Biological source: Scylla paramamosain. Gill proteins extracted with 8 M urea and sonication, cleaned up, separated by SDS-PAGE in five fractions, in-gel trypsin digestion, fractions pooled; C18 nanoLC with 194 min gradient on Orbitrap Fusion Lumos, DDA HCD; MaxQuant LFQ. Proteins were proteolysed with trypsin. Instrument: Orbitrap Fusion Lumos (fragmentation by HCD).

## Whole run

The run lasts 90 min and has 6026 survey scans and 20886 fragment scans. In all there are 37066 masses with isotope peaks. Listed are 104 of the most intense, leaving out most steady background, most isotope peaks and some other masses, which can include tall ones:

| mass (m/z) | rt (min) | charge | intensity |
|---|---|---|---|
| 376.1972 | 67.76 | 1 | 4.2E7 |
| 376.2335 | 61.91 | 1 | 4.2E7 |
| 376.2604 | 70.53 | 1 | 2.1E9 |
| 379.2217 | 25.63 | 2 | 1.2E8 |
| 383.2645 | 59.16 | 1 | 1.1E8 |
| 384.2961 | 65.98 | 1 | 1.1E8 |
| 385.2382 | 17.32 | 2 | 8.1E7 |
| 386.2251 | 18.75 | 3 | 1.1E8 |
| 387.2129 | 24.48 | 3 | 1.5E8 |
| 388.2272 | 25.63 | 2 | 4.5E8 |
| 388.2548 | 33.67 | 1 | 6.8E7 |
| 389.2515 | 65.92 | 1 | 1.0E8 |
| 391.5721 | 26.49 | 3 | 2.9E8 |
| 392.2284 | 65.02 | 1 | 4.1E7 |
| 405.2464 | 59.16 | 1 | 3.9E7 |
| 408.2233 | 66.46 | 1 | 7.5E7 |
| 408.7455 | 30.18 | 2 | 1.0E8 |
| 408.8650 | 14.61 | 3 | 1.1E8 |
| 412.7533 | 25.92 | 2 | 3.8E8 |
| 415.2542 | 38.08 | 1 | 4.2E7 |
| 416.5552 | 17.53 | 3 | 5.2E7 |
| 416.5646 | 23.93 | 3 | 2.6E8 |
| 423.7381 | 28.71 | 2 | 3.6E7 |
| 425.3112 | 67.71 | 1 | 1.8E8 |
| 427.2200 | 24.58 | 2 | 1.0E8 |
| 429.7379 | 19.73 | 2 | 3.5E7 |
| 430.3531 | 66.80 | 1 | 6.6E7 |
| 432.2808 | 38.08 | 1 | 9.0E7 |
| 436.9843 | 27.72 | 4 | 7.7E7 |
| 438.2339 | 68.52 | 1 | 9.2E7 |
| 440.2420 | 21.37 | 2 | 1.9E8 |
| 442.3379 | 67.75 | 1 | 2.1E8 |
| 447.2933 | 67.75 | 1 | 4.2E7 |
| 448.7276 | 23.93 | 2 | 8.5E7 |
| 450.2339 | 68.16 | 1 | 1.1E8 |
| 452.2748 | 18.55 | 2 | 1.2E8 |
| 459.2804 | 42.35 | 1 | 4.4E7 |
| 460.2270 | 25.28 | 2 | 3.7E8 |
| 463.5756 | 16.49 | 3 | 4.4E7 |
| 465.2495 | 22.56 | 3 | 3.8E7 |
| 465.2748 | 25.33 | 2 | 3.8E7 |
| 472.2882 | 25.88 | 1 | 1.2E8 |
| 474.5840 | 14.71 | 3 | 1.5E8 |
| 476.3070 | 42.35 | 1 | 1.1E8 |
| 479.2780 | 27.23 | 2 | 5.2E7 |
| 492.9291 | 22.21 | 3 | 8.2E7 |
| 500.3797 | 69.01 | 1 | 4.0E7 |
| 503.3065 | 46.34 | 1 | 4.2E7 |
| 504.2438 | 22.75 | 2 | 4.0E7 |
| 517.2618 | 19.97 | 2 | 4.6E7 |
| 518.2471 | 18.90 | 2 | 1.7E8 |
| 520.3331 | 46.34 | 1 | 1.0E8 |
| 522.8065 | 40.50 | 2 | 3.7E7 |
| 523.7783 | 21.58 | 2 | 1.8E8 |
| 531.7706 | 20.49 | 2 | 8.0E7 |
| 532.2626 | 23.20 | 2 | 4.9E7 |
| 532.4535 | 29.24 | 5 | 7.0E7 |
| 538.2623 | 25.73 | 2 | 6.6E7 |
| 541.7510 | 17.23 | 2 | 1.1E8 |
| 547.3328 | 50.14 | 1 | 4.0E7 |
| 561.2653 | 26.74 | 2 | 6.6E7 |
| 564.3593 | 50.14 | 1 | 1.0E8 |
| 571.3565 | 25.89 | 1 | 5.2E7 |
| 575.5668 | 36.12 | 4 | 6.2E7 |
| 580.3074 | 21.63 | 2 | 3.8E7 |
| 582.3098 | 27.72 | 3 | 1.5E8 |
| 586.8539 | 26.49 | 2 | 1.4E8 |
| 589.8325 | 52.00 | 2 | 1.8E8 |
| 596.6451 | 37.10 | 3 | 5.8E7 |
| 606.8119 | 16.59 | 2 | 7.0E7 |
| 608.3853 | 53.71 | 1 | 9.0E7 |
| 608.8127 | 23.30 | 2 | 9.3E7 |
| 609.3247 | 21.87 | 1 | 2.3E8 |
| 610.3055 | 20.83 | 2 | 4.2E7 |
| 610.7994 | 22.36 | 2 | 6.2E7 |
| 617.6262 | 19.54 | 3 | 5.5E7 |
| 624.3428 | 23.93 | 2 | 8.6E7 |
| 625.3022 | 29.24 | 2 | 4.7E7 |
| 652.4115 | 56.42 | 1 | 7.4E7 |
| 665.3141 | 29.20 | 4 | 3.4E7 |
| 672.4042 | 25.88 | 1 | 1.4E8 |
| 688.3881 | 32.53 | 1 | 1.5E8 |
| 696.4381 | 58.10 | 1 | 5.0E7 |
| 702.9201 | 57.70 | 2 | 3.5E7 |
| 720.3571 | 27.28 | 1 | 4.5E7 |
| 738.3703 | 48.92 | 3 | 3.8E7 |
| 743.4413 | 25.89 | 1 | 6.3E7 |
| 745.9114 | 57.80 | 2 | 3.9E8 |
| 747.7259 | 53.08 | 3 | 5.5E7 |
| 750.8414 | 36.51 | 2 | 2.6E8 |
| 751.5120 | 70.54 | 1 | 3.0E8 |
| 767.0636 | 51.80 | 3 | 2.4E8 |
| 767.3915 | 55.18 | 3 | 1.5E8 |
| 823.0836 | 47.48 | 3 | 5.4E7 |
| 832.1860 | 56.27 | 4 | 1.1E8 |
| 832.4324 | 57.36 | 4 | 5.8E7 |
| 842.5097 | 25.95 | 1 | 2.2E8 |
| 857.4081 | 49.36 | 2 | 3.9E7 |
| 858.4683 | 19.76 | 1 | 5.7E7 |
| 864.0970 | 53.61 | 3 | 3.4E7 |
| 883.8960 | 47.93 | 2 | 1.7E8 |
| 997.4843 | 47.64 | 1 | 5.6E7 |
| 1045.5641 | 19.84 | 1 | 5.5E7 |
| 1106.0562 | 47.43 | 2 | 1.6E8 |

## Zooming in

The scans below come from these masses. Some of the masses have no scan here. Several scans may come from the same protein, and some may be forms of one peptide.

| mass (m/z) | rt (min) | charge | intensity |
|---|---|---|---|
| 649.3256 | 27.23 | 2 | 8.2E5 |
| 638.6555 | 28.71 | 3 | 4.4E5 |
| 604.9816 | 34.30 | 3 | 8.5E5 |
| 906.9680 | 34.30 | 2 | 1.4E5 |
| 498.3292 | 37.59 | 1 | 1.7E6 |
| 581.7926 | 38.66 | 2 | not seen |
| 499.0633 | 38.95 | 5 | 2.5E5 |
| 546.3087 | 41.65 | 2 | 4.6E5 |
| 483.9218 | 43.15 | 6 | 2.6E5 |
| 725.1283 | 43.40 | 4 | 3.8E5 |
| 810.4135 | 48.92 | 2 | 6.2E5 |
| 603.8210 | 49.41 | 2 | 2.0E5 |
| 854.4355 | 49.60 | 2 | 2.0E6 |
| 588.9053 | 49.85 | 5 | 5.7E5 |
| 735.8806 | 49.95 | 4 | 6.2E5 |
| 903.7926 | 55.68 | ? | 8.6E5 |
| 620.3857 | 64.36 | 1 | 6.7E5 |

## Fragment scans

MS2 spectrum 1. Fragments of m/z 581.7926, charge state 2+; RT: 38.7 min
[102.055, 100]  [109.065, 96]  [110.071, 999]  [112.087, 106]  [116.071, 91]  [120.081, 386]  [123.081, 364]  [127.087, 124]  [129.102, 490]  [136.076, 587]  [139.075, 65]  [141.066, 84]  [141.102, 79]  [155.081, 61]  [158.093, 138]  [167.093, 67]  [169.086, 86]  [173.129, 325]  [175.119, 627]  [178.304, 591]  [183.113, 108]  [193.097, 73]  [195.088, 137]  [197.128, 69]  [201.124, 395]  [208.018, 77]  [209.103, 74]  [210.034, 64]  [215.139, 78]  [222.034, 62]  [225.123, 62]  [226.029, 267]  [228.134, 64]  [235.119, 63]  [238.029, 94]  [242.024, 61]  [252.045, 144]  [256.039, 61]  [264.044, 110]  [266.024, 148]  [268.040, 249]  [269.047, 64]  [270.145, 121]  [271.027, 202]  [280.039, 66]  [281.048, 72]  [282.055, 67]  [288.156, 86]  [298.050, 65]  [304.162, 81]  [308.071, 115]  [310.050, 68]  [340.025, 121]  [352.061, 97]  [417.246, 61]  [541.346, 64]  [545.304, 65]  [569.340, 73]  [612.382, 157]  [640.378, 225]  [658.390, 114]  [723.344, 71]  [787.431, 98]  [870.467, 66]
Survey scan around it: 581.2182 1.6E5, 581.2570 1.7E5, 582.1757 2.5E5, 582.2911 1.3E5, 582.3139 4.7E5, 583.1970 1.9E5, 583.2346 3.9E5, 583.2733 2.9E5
Sequence: DLM(ox)ELQLER - 70%; or ELM(ox)DLQLER - 25%
More than one peptide fits the precursor and some of the fragments.
From: Tubulin beta chain (O3P69_007050, A0AAW0V141), if the peptide is right
Fragment ions (best match): E immonium at 102.055, R-NH3 immonium at 112.087, y1-NH3 at 158.093, y1 at 175.119, a2 at 201.124, y2 at 304.162, y3 at 417.246, y4 at 545.304, y5-H2O at 640.378, y5 at 658.390, y6 at 787.431, y7-CH4SO at 870.467

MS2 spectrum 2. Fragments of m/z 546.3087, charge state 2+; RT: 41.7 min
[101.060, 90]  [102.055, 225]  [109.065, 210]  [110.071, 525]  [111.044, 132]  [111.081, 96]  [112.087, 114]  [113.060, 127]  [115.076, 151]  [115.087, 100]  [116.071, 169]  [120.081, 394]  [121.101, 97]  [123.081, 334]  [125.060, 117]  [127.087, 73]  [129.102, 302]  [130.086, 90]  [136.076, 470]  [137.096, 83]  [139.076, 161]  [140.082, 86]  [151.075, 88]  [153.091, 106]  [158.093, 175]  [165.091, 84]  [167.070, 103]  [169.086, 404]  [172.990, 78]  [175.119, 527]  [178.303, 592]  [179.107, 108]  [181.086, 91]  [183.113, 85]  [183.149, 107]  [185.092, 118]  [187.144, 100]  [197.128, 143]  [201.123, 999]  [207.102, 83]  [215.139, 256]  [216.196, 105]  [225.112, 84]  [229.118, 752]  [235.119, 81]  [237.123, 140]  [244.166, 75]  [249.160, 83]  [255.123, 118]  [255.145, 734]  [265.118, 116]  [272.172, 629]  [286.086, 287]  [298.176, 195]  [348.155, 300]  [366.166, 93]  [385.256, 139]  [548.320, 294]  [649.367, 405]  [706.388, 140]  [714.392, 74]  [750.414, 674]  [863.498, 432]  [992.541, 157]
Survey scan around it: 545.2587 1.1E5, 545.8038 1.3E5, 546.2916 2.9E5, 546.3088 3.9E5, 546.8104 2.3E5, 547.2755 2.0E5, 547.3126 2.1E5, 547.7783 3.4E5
Sequence: VEITTYIPR - 99%
From: Tyrosinase copper-binding domain-containing protein (O3P69_015327, A0AAW0T6A2)
Fragment ions: E immonium at 102.055, R-NH3 immonium at 112.087, Y immonium at 136.076, y1-NH3 at 158.093, y1 at 175.119, internal IT-CO at 187.144, internal IT-H2O at 197.128, a2 at 201.123, internal IT at 215.139, b2 at 229.118, internal TY-CO at 237.123, y2-NH3 at 255.145, internal TY at 265.118, y2 at 272.172, internal TTY-H2O at 348.155, internal TTY at 366.166, y3 at 385.256, y4 at 548.320, y5 at 649.367, y6 at 750.414, y7 at 863.498, y8 at 992.541

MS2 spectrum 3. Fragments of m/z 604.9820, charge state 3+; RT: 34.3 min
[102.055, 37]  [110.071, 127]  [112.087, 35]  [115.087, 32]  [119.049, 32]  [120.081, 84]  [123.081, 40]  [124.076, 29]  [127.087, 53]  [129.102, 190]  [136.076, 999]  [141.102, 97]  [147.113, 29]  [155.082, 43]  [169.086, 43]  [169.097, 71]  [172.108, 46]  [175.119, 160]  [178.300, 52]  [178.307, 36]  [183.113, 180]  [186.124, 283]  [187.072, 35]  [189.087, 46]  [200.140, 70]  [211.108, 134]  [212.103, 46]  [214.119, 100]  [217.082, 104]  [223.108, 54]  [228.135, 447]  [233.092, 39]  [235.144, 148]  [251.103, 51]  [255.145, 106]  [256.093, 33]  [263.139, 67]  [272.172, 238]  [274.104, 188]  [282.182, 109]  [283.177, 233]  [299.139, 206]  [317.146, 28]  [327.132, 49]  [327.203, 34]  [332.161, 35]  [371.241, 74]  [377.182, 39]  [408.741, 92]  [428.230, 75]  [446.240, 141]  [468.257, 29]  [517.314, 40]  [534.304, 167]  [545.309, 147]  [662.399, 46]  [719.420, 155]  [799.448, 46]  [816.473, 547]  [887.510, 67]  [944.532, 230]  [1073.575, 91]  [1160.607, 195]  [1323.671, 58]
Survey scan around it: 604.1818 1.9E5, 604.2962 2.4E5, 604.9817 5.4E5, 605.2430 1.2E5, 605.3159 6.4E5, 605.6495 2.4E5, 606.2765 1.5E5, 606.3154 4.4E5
Sequence: INVYYSEGAPGKYVPR - 99%
From: a variant or close relative of Tubulin beta chain (O3P69_007050, A0AAW0V141)
Fragment ions: E immonium at 102.055, R-NH3 immonium at 112.087, internal PG-CO at 127.087, Y immonium at 136.076, internal AP-CO at 141.102, internal PG at 155.082, internal AP at 169.097, y1 at 175.119, y3 2+ at 186.124, internal EG at 187.072, internal SE-CO at 189.087, a2 at 200.140, b2-NH3 at 211.108, internal NV at 214.119, internal SE at 217.082, internal YS-CO at 223.108, b2 at 228.135, internal YS-H2O at 233.092, internal VY-CO at 235.144, internal YS at 251.103, y2-NH3 at 255.145, internal SEG-H2O at 256.093, internal VY at 263.139, y2 at 272.172, internal SEG at 274.104, internal PGK at 283.177, internal YY-CO at 299.139, internal YY at 327.132, b3 at 327.203, y3 at 371.241, internal NVY at 377.182, y7 2+ at 408.741, internal PGKY at 446.240, y4 at 534.304, internal PGKYV at 545.309, y5 at 662.399, y6 at 719.420, y7-NH3 at 799.448, y7 at 816.473, y8 at 887.510, y9 at 944.532, y10 at 1073.575, y11 at 1160.607, y12 at 1323.671

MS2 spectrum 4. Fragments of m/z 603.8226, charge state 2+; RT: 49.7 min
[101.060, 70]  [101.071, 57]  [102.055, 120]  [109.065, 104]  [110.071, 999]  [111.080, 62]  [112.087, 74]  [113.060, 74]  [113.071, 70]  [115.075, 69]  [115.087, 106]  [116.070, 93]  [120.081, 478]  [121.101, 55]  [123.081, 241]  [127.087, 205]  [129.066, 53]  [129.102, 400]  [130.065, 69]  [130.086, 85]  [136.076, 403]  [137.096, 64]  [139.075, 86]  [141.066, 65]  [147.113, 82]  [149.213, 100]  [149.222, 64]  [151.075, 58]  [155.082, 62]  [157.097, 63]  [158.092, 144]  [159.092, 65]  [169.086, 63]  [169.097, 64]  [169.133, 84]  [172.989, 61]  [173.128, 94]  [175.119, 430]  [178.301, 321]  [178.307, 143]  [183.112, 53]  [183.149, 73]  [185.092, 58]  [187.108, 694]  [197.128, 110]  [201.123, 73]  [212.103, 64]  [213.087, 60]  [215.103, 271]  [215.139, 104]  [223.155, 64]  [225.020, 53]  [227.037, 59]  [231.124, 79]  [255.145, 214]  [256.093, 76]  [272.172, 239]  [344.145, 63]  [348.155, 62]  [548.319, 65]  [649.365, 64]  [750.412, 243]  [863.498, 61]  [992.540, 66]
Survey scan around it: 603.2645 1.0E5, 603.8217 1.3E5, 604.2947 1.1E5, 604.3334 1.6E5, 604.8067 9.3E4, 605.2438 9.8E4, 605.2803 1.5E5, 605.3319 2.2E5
Against scan 2, the neutral mass is about 115.03 Da heavier. Shared peaks include scan 2's y1, y2, y4, y5, y6, y7 and y8. Moved by the same mass: that scan's b2 to 344.145 (b3 here).
Sequence: DVEITTYIPR - 99%
From: Tyrosinase copper-binding domain-containing protein (O3P69_015327, A0AAW0T6A2)
Fragment ions: E immonium at 102.055, R-NH3 immonium at 112.087, Y immonium at 136.076, y1-NH3 at 158.092, y1 at 175.119, a2 at 187.108, b2 at 215.103, y2-NH3 at 255.145, y2 at 272.172, b3 at 344.145, y4 at 548.319, y5 at 649.365, y6 at 750.412, y7 at 863.498, y8 at 992.540

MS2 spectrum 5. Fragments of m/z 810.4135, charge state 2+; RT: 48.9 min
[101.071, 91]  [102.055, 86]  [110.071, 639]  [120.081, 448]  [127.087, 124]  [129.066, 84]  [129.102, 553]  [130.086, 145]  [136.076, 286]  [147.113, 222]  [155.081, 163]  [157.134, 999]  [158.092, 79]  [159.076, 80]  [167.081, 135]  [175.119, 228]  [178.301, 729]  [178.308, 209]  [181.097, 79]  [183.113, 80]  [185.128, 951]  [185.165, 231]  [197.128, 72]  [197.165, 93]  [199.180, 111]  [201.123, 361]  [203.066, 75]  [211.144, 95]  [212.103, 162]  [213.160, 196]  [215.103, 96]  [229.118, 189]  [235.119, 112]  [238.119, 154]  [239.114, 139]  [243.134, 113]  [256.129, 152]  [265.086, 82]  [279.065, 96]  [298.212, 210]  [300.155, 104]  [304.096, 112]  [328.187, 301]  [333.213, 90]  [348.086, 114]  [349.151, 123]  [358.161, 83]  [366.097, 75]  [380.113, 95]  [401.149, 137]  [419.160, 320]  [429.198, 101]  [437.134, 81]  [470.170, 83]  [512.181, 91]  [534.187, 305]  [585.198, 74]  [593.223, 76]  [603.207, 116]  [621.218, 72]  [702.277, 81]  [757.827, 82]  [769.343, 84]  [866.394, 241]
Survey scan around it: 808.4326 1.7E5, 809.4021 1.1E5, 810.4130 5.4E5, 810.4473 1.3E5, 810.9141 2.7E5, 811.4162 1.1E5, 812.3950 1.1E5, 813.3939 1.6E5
Sequence: AILVDLEPGTM(diox)DSVK - 40%; or something else - 60%
From: a variant or close relative of Tubulin beta chain (O3P69_007050, A0AAW0V141), if the peptide is right
Fragment ions: E immonium at 102.055, y1-H2O at 129.102, y1-NH3 at 130.086, y1 at 147.113, a2 at 157.134, b2 at 185.128, internal PGT-H2O at 238.119, internal PGT at 256.129, b3 at 298.212, internal LVD at 328.187, y3 at 333.213, internal M(diox)DS-H2O at 348.086, internal DLE at 358.161, internal M(diox)DS at 366.097, internal TM(diox)D at 380.113, internal PGTM(diox) at 419.160, internal GTM(diox)D at 437.134, internal PGTM(diox)D at 534.187, internal PGTM(diox)DS at 621.218, y7 at 769.343, y8 at 866.394

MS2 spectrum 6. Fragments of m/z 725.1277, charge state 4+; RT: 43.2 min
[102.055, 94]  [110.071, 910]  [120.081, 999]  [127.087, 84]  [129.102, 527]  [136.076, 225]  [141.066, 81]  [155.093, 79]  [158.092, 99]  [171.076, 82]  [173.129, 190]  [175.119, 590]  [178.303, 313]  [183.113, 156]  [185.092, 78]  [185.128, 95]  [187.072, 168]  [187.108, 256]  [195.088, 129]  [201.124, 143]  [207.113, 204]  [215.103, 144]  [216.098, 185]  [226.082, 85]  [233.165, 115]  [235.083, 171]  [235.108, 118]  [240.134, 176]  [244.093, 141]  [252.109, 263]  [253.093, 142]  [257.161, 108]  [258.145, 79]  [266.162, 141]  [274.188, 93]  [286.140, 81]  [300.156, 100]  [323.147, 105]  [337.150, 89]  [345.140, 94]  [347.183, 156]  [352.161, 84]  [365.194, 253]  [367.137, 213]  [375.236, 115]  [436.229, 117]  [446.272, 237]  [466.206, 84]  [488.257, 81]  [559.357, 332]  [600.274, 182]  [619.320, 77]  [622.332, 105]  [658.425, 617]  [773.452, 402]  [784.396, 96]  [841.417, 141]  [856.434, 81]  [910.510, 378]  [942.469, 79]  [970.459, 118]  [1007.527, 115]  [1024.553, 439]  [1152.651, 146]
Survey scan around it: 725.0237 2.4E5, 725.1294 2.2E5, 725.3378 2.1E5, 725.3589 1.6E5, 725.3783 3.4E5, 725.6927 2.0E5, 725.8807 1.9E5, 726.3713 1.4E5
Sequence: LNHKEFSFIADVTNEKNHDVLATVR - 99%
From: Tyrosinase copper-binding domain-containing protein (O3P69_015327, A0AAW0T6A2)
Fragment ions: E immonium at 102.055, H immonium at 110.071, F immonium at 120.081, y1-NH3 at 158.092, internal VT-CO at 173.129, y1 at 175.119, internal VT-H2O at 183.113, internal IA at 185.128, internal AD at 187.072, internal DV-CO at 187.108, internal VT at 201.124, internal FS-CO at 207.113, internal DV at 215.103, internal TN at 216.098, internal NE-H2O at 226.082, internal FS at 235.108, internal KE-H2O at 240.134, internal NE at 244.093, internal NH at 252.109, internal HD at 253.093, y2-NH3 at 257.161, internal KE at 258.145, internal HK at 266.162, y2 at 274.188, internal ADV at 286.140, internal IAD at 300.156, internal TNE at 345.140, b3-H2O at 347.183, internal HDV at 352.161, b3 at 365.194, internal NHD at 367.137, y3 at 375.236, y4 at 446.272, internal NHDV at 466.206, y5 at 559.357, b5 at 622.332, y6 at 658.425, y7 at 773.452, b7 at 856.434, y8 at 910.510, y9-NH3 at 1007.527, y9 at 1024.553, y10 at 1152.651

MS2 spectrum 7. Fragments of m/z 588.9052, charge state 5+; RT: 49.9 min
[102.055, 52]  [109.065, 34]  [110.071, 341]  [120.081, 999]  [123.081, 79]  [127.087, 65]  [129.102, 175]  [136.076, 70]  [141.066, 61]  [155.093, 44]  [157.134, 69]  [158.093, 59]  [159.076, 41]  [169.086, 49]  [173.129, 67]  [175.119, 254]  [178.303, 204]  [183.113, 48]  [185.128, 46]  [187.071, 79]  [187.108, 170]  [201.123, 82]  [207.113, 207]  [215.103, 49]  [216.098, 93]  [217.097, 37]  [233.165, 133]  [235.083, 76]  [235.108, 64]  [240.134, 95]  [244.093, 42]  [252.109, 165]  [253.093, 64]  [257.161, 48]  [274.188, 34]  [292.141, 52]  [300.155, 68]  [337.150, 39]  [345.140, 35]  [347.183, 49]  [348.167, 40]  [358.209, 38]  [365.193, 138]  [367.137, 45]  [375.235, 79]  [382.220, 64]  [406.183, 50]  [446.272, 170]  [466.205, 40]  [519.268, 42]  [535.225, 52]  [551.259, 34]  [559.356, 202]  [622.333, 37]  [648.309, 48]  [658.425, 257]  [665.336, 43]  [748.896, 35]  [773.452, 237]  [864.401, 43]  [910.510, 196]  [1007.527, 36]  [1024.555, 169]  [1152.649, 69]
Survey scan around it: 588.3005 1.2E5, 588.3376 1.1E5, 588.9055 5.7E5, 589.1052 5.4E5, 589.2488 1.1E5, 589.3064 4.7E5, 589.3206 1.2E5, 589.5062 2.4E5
Against scan 6, the neutral mass is about 43.01 Da heavier. The peaks in common include scan 6's y3, y4, y5, y6, y7, y8, y9 and y10. Shifted by that mass: scan 6's b5 to 665.336.
Sequence: LNHK(carb)EFSFIADVTNEKNHDVLATVR - 80%; or something else - 20%
From: Tyrosinase copper-binding domain-containing protein (O3P69_015327, A0AAW0T6A2), if the peptide is right
Fragment ions: E immonium at 102.055, H immonium at 110.071, F immonium at 120.081, internal IA-CO at 157.134, y1-NH3 at 158.093, internal AD-CO at 159.076, internal VT-CO at 173.129, y1 at 175.119, internal VT-H2O at 183.113, internal IA at 185.128, internal AD at 187.071, internal DV-CO at 187.108, internal VT at 201.123, internal FS-CO at 207.113, internal DV at 215.103, internal TN at 216.098, internal FS-H2O at 217.097, internal FS at 235.108, internal NE at 244.093, internal NH at 252.109, internal HD at 253.093, y2-NH3 at 257.161, y2 at 274.188, internal IAD at 300.155, internal TNE at 345.140, b3-H2O at 347.183, b3-NH3 at 348.167, y3-NH3 at 358.209, b3 at 365.193, internal NHD at 367.137, y3 at 375.235, y4 at 446.272, internal NHDV at 466.205, b4-NH3 at 519.268, y5 at 559.356, b5-NH3 at 648.309, y6 at 658.425, b5 at 665.336, y13 2+ at 748.896, y7 at 773.452, y8 at 910.510, y9-NH3 at 1007.527, y9 at 1024.555, y10 at 1152.649

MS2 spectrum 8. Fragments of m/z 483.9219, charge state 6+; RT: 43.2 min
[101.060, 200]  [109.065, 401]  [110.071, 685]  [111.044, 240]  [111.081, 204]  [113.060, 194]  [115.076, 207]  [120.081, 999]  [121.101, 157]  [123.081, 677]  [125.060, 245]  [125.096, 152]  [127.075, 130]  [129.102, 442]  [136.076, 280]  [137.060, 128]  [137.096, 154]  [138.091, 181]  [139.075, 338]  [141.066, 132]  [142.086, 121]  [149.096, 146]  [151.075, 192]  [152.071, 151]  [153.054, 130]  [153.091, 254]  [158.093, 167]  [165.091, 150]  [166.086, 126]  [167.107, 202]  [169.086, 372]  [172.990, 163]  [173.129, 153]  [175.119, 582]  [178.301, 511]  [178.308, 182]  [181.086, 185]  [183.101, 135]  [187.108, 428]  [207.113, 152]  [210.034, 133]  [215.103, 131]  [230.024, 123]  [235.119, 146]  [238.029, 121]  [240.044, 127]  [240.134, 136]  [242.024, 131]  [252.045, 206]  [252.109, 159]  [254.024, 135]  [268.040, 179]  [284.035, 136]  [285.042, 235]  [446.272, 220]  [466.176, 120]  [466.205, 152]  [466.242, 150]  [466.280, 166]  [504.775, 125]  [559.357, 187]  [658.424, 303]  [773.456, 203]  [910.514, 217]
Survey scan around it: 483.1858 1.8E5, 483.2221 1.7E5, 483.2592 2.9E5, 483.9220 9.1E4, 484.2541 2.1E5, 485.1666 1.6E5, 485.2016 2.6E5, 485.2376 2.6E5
Sequence: LNHKEFSFIADVTNEKNHDVLATVR isolated at M+1 - 90%
From: Tyrosinase copper-binding domain-containing protein (O3P69_015327, A0AAW0T6A2)
Fragment ions: H immonium at 110.071, F immonium at 120.081, y1-NH3 at 158.093, y1 at 175.119, b3 2+ at 183.101, y4 at 446.272, internal NHDV at 466.205, y5 at 559.357, y6 at 658.424, y7 at 773.456, y8 at 910.514

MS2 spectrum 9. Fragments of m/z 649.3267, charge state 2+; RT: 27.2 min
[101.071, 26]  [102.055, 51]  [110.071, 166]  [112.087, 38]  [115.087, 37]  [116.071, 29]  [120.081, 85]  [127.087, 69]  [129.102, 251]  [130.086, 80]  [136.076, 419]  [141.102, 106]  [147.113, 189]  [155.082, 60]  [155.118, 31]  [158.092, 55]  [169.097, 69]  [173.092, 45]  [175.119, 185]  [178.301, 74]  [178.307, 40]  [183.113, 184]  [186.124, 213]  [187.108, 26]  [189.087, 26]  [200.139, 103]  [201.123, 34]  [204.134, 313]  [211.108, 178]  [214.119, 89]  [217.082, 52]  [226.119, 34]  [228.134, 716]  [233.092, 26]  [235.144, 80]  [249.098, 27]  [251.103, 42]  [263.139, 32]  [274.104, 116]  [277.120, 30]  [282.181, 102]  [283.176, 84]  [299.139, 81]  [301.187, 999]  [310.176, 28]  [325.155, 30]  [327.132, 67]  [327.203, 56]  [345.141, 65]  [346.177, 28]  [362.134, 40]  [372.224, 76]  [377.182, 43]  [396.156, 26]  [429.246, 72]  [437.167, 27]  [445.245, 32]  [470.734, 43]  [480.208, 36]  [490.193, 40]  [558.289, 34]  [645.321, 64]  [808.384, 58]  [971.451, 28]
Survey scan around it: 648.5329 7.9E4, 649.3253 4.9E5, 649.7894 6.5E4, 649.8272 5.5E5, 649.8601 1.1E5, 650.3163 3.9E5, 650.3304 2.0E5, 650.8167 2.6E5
Compared with scan 3, this peptide measures about 515.29 Da lighter. Recurring here: scan 3's b2 and b3. Shifted by that mass: scan 3's y5 to 147.113 (y1 here), y6 to 204.134 (y2 here), y7 to 301.187 (y3 here), y8 to 372.224 (y4 here), y9 to 429.246 (y5 here).
Sequence: INVYYSEGAPGK - 99%
From: a variant or close relative of Tubulin beta chain (O3P69_007050, A0AAW0V141)
Fragment ions: E immonium at 102.055, internal PG-CO at 127.087, y1-H2O at 129.102, y1-NH3 at 130.086, Y immonium at 136.076, internal AP-CO at 141.102, y1 at 147.113, internal PG at 155.082, internal AP at 169.097, y2-H2O at 186.124, y2-NH3 at 187.108, internal SE-CO at 189.087, a2 at 200.139, y2 at 204.134, b2-NH3 at 211.108, internal NV at 214.119, internal SE at 217.082, internal GAP at 226.119, b2 at 228.134, internal YS-H2O at 233.092, internal VY-CO at 235.144, internal YS at 251.103, internal VY at 263.139, internal SEG at 274.104, y3-H2O at 283.176, internal YY-CO at 299.139, y3 at 301.187, b3-NH3 at 310.176, internal YY at 327.132, b3 at 327.203, internal SEGA at 345.141, y4 at 372.224, internal NVY at 377.182, y5 at 429.246, internal YSEG at 437.167, y6 at 558.289, y7 at 645.321, y8 at 808.384, y9 at 971.451

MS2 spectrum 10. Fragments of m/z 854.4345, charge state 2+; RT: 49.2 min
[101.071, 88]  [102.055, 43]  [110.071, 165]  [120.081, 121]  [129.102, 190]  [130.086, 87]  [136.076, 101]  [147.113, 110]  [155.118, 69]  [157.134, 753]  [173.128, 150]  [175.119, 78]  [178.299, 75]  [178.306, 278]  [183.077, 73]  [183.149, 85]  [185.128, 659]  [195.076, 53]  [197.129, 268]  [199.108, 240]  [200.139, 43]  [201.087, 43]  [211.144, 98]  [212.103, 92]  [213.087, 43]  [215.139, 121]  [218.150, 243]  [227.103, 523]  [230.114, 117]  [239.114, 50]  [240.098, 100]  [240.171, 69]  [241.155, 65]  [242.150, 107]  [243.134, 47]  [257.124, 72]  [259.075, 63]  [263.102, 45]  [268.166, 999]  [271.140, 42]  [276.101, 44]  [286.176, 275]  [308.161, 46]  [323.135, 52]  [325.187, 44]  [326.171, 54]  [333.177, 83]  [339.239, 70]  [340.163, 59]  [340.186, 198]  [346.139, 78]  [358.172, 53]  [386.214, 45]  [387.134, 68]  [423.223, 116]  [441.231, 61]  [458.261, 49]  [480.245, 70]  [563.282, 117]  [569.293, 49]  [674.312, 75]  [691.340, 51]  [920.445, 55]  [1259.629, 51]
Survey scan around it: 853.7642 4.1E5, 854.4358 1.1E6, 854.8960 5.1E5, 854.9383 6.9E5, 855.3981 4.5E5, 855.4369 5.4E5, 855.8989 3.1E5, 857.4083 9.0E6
Sequence: ALTVPELTQQM(ox)FDAK - 80%; or something else - 20%
From: Tubulin beta chain (O3P69_007050, A0AAW0V141), if the peptide is right
Fragment ions: Q immonium at 101.071, E immonium at 102.055, F immonium at 120.081, y1-H2O at 129.102, y1-NH3 at 130.086, y1 at 147.113, a2 at 157.134, b2 at 185.128, y2-H2O at 200.139, y2 at 218.150, b3-H2O at 268.166, b3 at 286.176, internal VPE-H2O at 308.161, internal VPE at 326.171, y3 at 333.177, internal TQQ-H2O at 340.163, internal PEL at 340.186, internal TQQ at 358.172, internal PELT at 441.231, y4 at 480.245, y5-CH4SO at 563.282, internal PELTQ at 569.293, y6-CH4SO at 691.340, y8-CH4SO at 920.445, y11-CH4SO at 1259.629

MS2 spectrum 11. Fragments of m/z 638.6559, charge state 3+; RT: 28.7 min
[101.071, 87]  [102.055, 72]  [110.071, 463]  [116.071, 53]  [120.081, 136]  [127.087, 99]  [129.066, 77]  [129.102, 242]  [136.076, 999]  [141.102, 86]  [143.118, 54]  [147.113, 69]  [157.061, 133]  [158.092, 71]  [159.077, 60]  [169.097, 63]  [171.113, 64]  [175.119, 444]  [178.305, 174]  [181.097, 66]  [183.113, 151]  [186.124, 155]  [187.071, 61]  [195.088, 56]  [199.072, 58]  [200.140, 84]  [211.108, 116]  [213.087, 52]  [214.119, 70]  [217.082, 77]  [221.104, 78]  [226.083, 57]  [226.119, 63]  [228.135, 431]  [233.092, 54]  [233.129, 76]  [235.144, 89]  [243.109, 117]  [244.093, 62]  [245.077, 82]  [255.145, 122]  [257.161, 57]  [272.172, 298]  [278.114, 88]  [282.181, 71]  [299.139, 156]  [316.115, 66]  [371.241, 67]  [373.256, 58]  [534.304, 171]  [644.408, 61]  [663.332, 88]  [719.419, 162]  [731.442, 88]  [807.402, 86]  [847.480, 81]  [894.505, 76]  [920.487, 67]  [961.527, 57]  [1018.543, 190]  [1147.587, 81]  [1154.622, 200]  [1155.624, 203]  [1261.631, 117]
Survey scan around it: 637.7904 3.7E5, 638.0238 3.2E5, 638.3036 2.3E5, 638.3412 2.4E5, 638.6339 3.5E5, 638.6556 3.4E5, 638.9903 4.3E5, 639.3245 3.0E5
Sequence: INVYYNEGNQGKYVPR - 99%
From: Tubulin beta chain (O3P69_007050, A0AAW0V141)
Fragment ions: Q immonium at 101.071, E immonium at 102.055, Y immonium at 136.076, y1-NH3 at 158.092, internal EG-CO at 159.077, y1 at 175.119, y3 2+ at 186.124, internal EG at 187.071, a2 at 200.140, b2-NH3 at 211.108, internal NV at 214.119, internal NE-H2O at 226.083, b2 at 228.135, internal NQ at 243.109, internal NE at 244.093, y2-NH3 at 255.145, y2 at 272.172, internal YN at 278.114, y3 at 371.241, y4 at 534.304, y6 at 719.419, y7 at 847.480, y8 at 961.527, y9 at 1018.543, y10 at 1147.587, y11 at 1261.631

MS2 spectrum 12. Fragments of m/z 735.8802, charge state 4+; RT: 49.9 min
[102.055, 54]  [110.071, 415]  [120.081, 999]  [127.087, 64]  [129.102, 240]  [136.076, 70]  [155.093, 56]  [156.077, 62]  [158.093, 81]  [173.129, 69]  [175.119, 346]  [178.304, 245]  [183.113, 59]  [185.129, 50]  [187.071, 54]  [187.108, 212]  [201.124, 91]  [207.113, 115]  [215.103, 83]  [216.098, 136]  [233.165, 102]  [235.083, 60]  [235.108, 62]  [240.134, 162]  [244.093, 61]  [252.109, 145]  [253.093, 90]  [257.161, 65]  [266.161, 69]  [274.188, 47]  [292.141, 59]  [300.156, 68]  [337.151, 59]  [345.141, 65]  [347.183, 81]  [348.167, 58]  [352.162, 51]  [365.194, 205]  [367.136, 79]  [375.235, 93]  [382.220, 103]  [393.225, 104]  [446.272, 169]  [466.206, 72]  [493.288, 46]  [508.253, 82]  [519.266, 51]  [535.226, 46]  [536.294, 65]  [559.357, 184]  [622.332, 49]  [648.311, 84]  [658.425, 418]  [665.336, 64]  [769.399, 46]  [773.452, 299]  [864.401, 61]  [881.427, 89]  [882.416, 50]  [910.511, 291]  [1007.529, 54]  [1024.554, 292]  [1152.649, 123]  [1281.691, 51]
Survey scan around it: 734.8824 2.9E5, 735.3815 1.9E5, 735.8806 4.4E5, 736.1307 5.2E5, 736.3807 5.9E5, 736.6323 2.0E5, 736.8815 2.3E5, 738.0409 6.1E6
Against scan 6, the neutral mass is about 43.01 Da heavier. Recurring here: scan 6's y3, y4, y5, y6, y7, y8, y9 and y10. Shifted by that mass: that scan's b5 to 665.336.
Sequence: LNHK(carb)EFSFIADVTNEKNHDVLATVR - 85%; or something else - 15%
From: Tyrosinase copper-binding domain-containing protein (O3P69_015327, A0AAW0T6A2)
Fragment ions: E immonium at 102.055, H immonium at 110.071, F immonium at 120.081, y1-NH3 at 158.093, internal VT-CO at 173.129, y1 at 175.119, internal VT-H2O at 183.113, internal IA at 185.129, internal AD at 187.071, internal DV-CO at 187.108, internal VT at 201.124, internal FS-CO at 207.113, internal DV at 215.103, internal TN at 216.098, internal FS at 235.108, internal NE at 244.093, internal NH at 252.109, internal HD at 253.093, y2-NH3 at 257.161, y2 at 274.188, internal IAD at 300.156, internal TNE at 345.141, b3-H2O at 347.183, b3-NH3 at 348.167, internal HDV at 352.162, b3 at 365.194, internal NHD at 367.136, y3 at 375.235, y4 at 446.272, internal NHDV at 466.206, b4-NH3 at 519.266, b4 at 536.294, y5 at 559.357, b5-NH3 at 648.311, y6 at 658.425, b5 at 665.336, y7 at 773.452, b7-H2O at 881.427, b7-NH3 at 882.416, y8 at 910.511, y9-NH3 at 1007.529, y9 at 1024.554, y10 at 1152.649, y11 at 1281.691

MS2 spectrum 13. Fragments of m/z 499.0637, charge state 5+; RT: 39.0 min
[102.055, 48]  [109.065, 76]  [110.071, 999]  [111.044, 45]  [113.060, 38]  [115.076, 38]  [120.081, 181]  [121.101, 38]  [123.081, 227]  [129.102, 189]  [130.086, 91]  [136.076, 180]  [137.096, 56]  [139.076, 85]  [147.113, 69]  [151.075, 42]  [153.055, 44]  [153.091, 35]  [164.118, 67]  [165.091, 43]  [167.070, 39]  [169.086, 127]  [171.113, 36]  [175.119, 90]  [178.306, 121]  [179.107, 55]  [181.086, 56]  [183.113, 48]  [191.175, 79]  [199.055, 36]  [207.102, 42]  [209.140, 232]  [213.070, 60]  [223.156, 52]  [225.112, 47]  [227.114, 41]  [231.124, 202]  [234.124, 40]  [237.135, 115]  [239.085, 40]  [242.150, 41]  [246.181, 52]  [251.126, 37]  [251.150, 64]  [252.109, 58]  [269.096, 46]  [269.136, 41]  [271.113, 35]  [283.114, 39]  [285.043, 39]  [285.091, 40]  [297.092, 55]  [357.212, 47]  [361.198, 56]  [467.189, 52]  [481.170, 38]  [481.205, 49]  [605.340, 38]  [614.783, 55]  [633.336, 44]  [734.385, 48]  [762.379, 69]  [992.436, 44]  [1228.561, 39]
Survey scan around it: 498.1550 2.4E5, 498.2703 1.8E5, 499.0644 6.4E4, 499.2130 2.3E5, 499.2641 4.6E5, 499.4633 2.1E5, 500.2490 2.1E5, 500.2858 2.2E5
Sequence: HVDDSRIFEELHNFKHIQVK - 90%
From: Tyrosinase copper-binding domain-containing protein (O3P69_015327, A0AAW0T6A2)
Fragment ions: E immonium at 102.055, H immonium at 110.071, F immonium at 120.081, y1-H2O at 129.102, y1-NH3 at 130.086, y1 at 147.113, a2 at 209.140, b2 at 237.135, y2 at 246.181, y3-NH3 at 357.212, b4 at 467.189, b10 2+ at 614.783, b10 at 1228.561

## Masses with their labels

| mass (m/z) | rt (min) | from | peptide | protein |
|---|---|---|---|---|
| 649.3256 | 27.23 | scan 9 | INVYYSEGAPGK | a variant or close relative of Tubulin beta chain (A0AAW0V141) |
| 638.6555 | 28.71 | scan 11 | INVYYNEGNQGKYVPR | Tubulin beta chain (A0AAW0V141) |
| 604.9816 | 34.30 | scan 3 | INVYYSEGAPGKYVPR | a variant or close relative of Tubulin beta chain (A0AAW0V141) |
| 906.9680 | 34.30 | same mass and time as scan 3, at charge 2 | INVYYSEGAPGKYVPR | a variant or close relative of Tubulin beta chain (A0AAW0V141) |
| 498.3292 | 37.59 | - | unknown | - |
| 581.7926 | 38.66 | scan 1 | DLM(ox)ELQLER (uncertain) | Tubulin beta chain (A0AAW0V141), if the peptide is right |
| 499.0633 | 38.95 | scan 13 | HVDDSRIFEELHNFKHIQVK | Tyrosinase copper-binding domain-containing protein (A0AAW0T6A2) |
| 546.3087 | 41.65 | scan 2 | VEITTYIPR | Tyrosinase copper-binding domain-containing protein (A0AAW0T6A2) |
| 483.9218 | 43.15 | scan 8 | LNHKEFSFIADVTNEKNHDVLATVR isolated at M+1 | Tyrosinase copper-binding domain-containing protein (A0AAW0T6A2) |
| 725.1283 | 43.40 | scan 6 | LNHKEFSFIADVTNEKNHDVLATVR | Tyrosinase copper-binding domain-containing protein (A0AAW0T6A2) |
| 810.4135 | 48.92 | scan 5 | AILVDLEPGTM(diox)DSVK (only a guess) | a variant or close relative of Tubulin beta chain (A0AAW0V141), if the peptide is right |
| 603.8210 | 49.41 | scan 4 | DVEITTYIPR | Tyrosinase copper-binding domain-containing protein (A0AAW0T6A2) |
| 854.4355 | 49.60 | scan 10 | ALTVPELTQQM(ox)FDAK (uncertain) | Tubulin beta chain (A0AAW0V141), if the peptide is right |
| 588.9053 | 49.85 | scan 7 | LNHK(carb)EFSFIADVTNEKNHDVLATVR (uncertain) | Tyrosinase copper-binding domain-containing protein (A0AAW0T6A2), if the peptide is right |
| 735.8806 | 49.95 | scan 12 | LNHK(carb)EFSFIADVTNEKNHDVLATVR | Tyrosinase copper-binding domain-containing protein (A0AAW0T6A2) |
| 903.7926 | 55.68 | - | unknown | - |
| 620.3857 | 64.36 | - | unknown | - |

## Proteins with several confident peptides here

- Scans 2, 4, 6, 8, 12 and 13: 4 peptides of Tyrosinase copper-binding domain-containing protein (O3P69_015327, A0AAW0T6A2). These scans cover residues 468-502 and 650-669 of its 674 residues. Scan 7 may belong here too.
- Scans 3, 9 and 11: 3 peptides of Tubulin beta chain (O3P69_007050, A0AAW0V141) or of its close relatives. Scans 1, 5 and 10 may belong here too.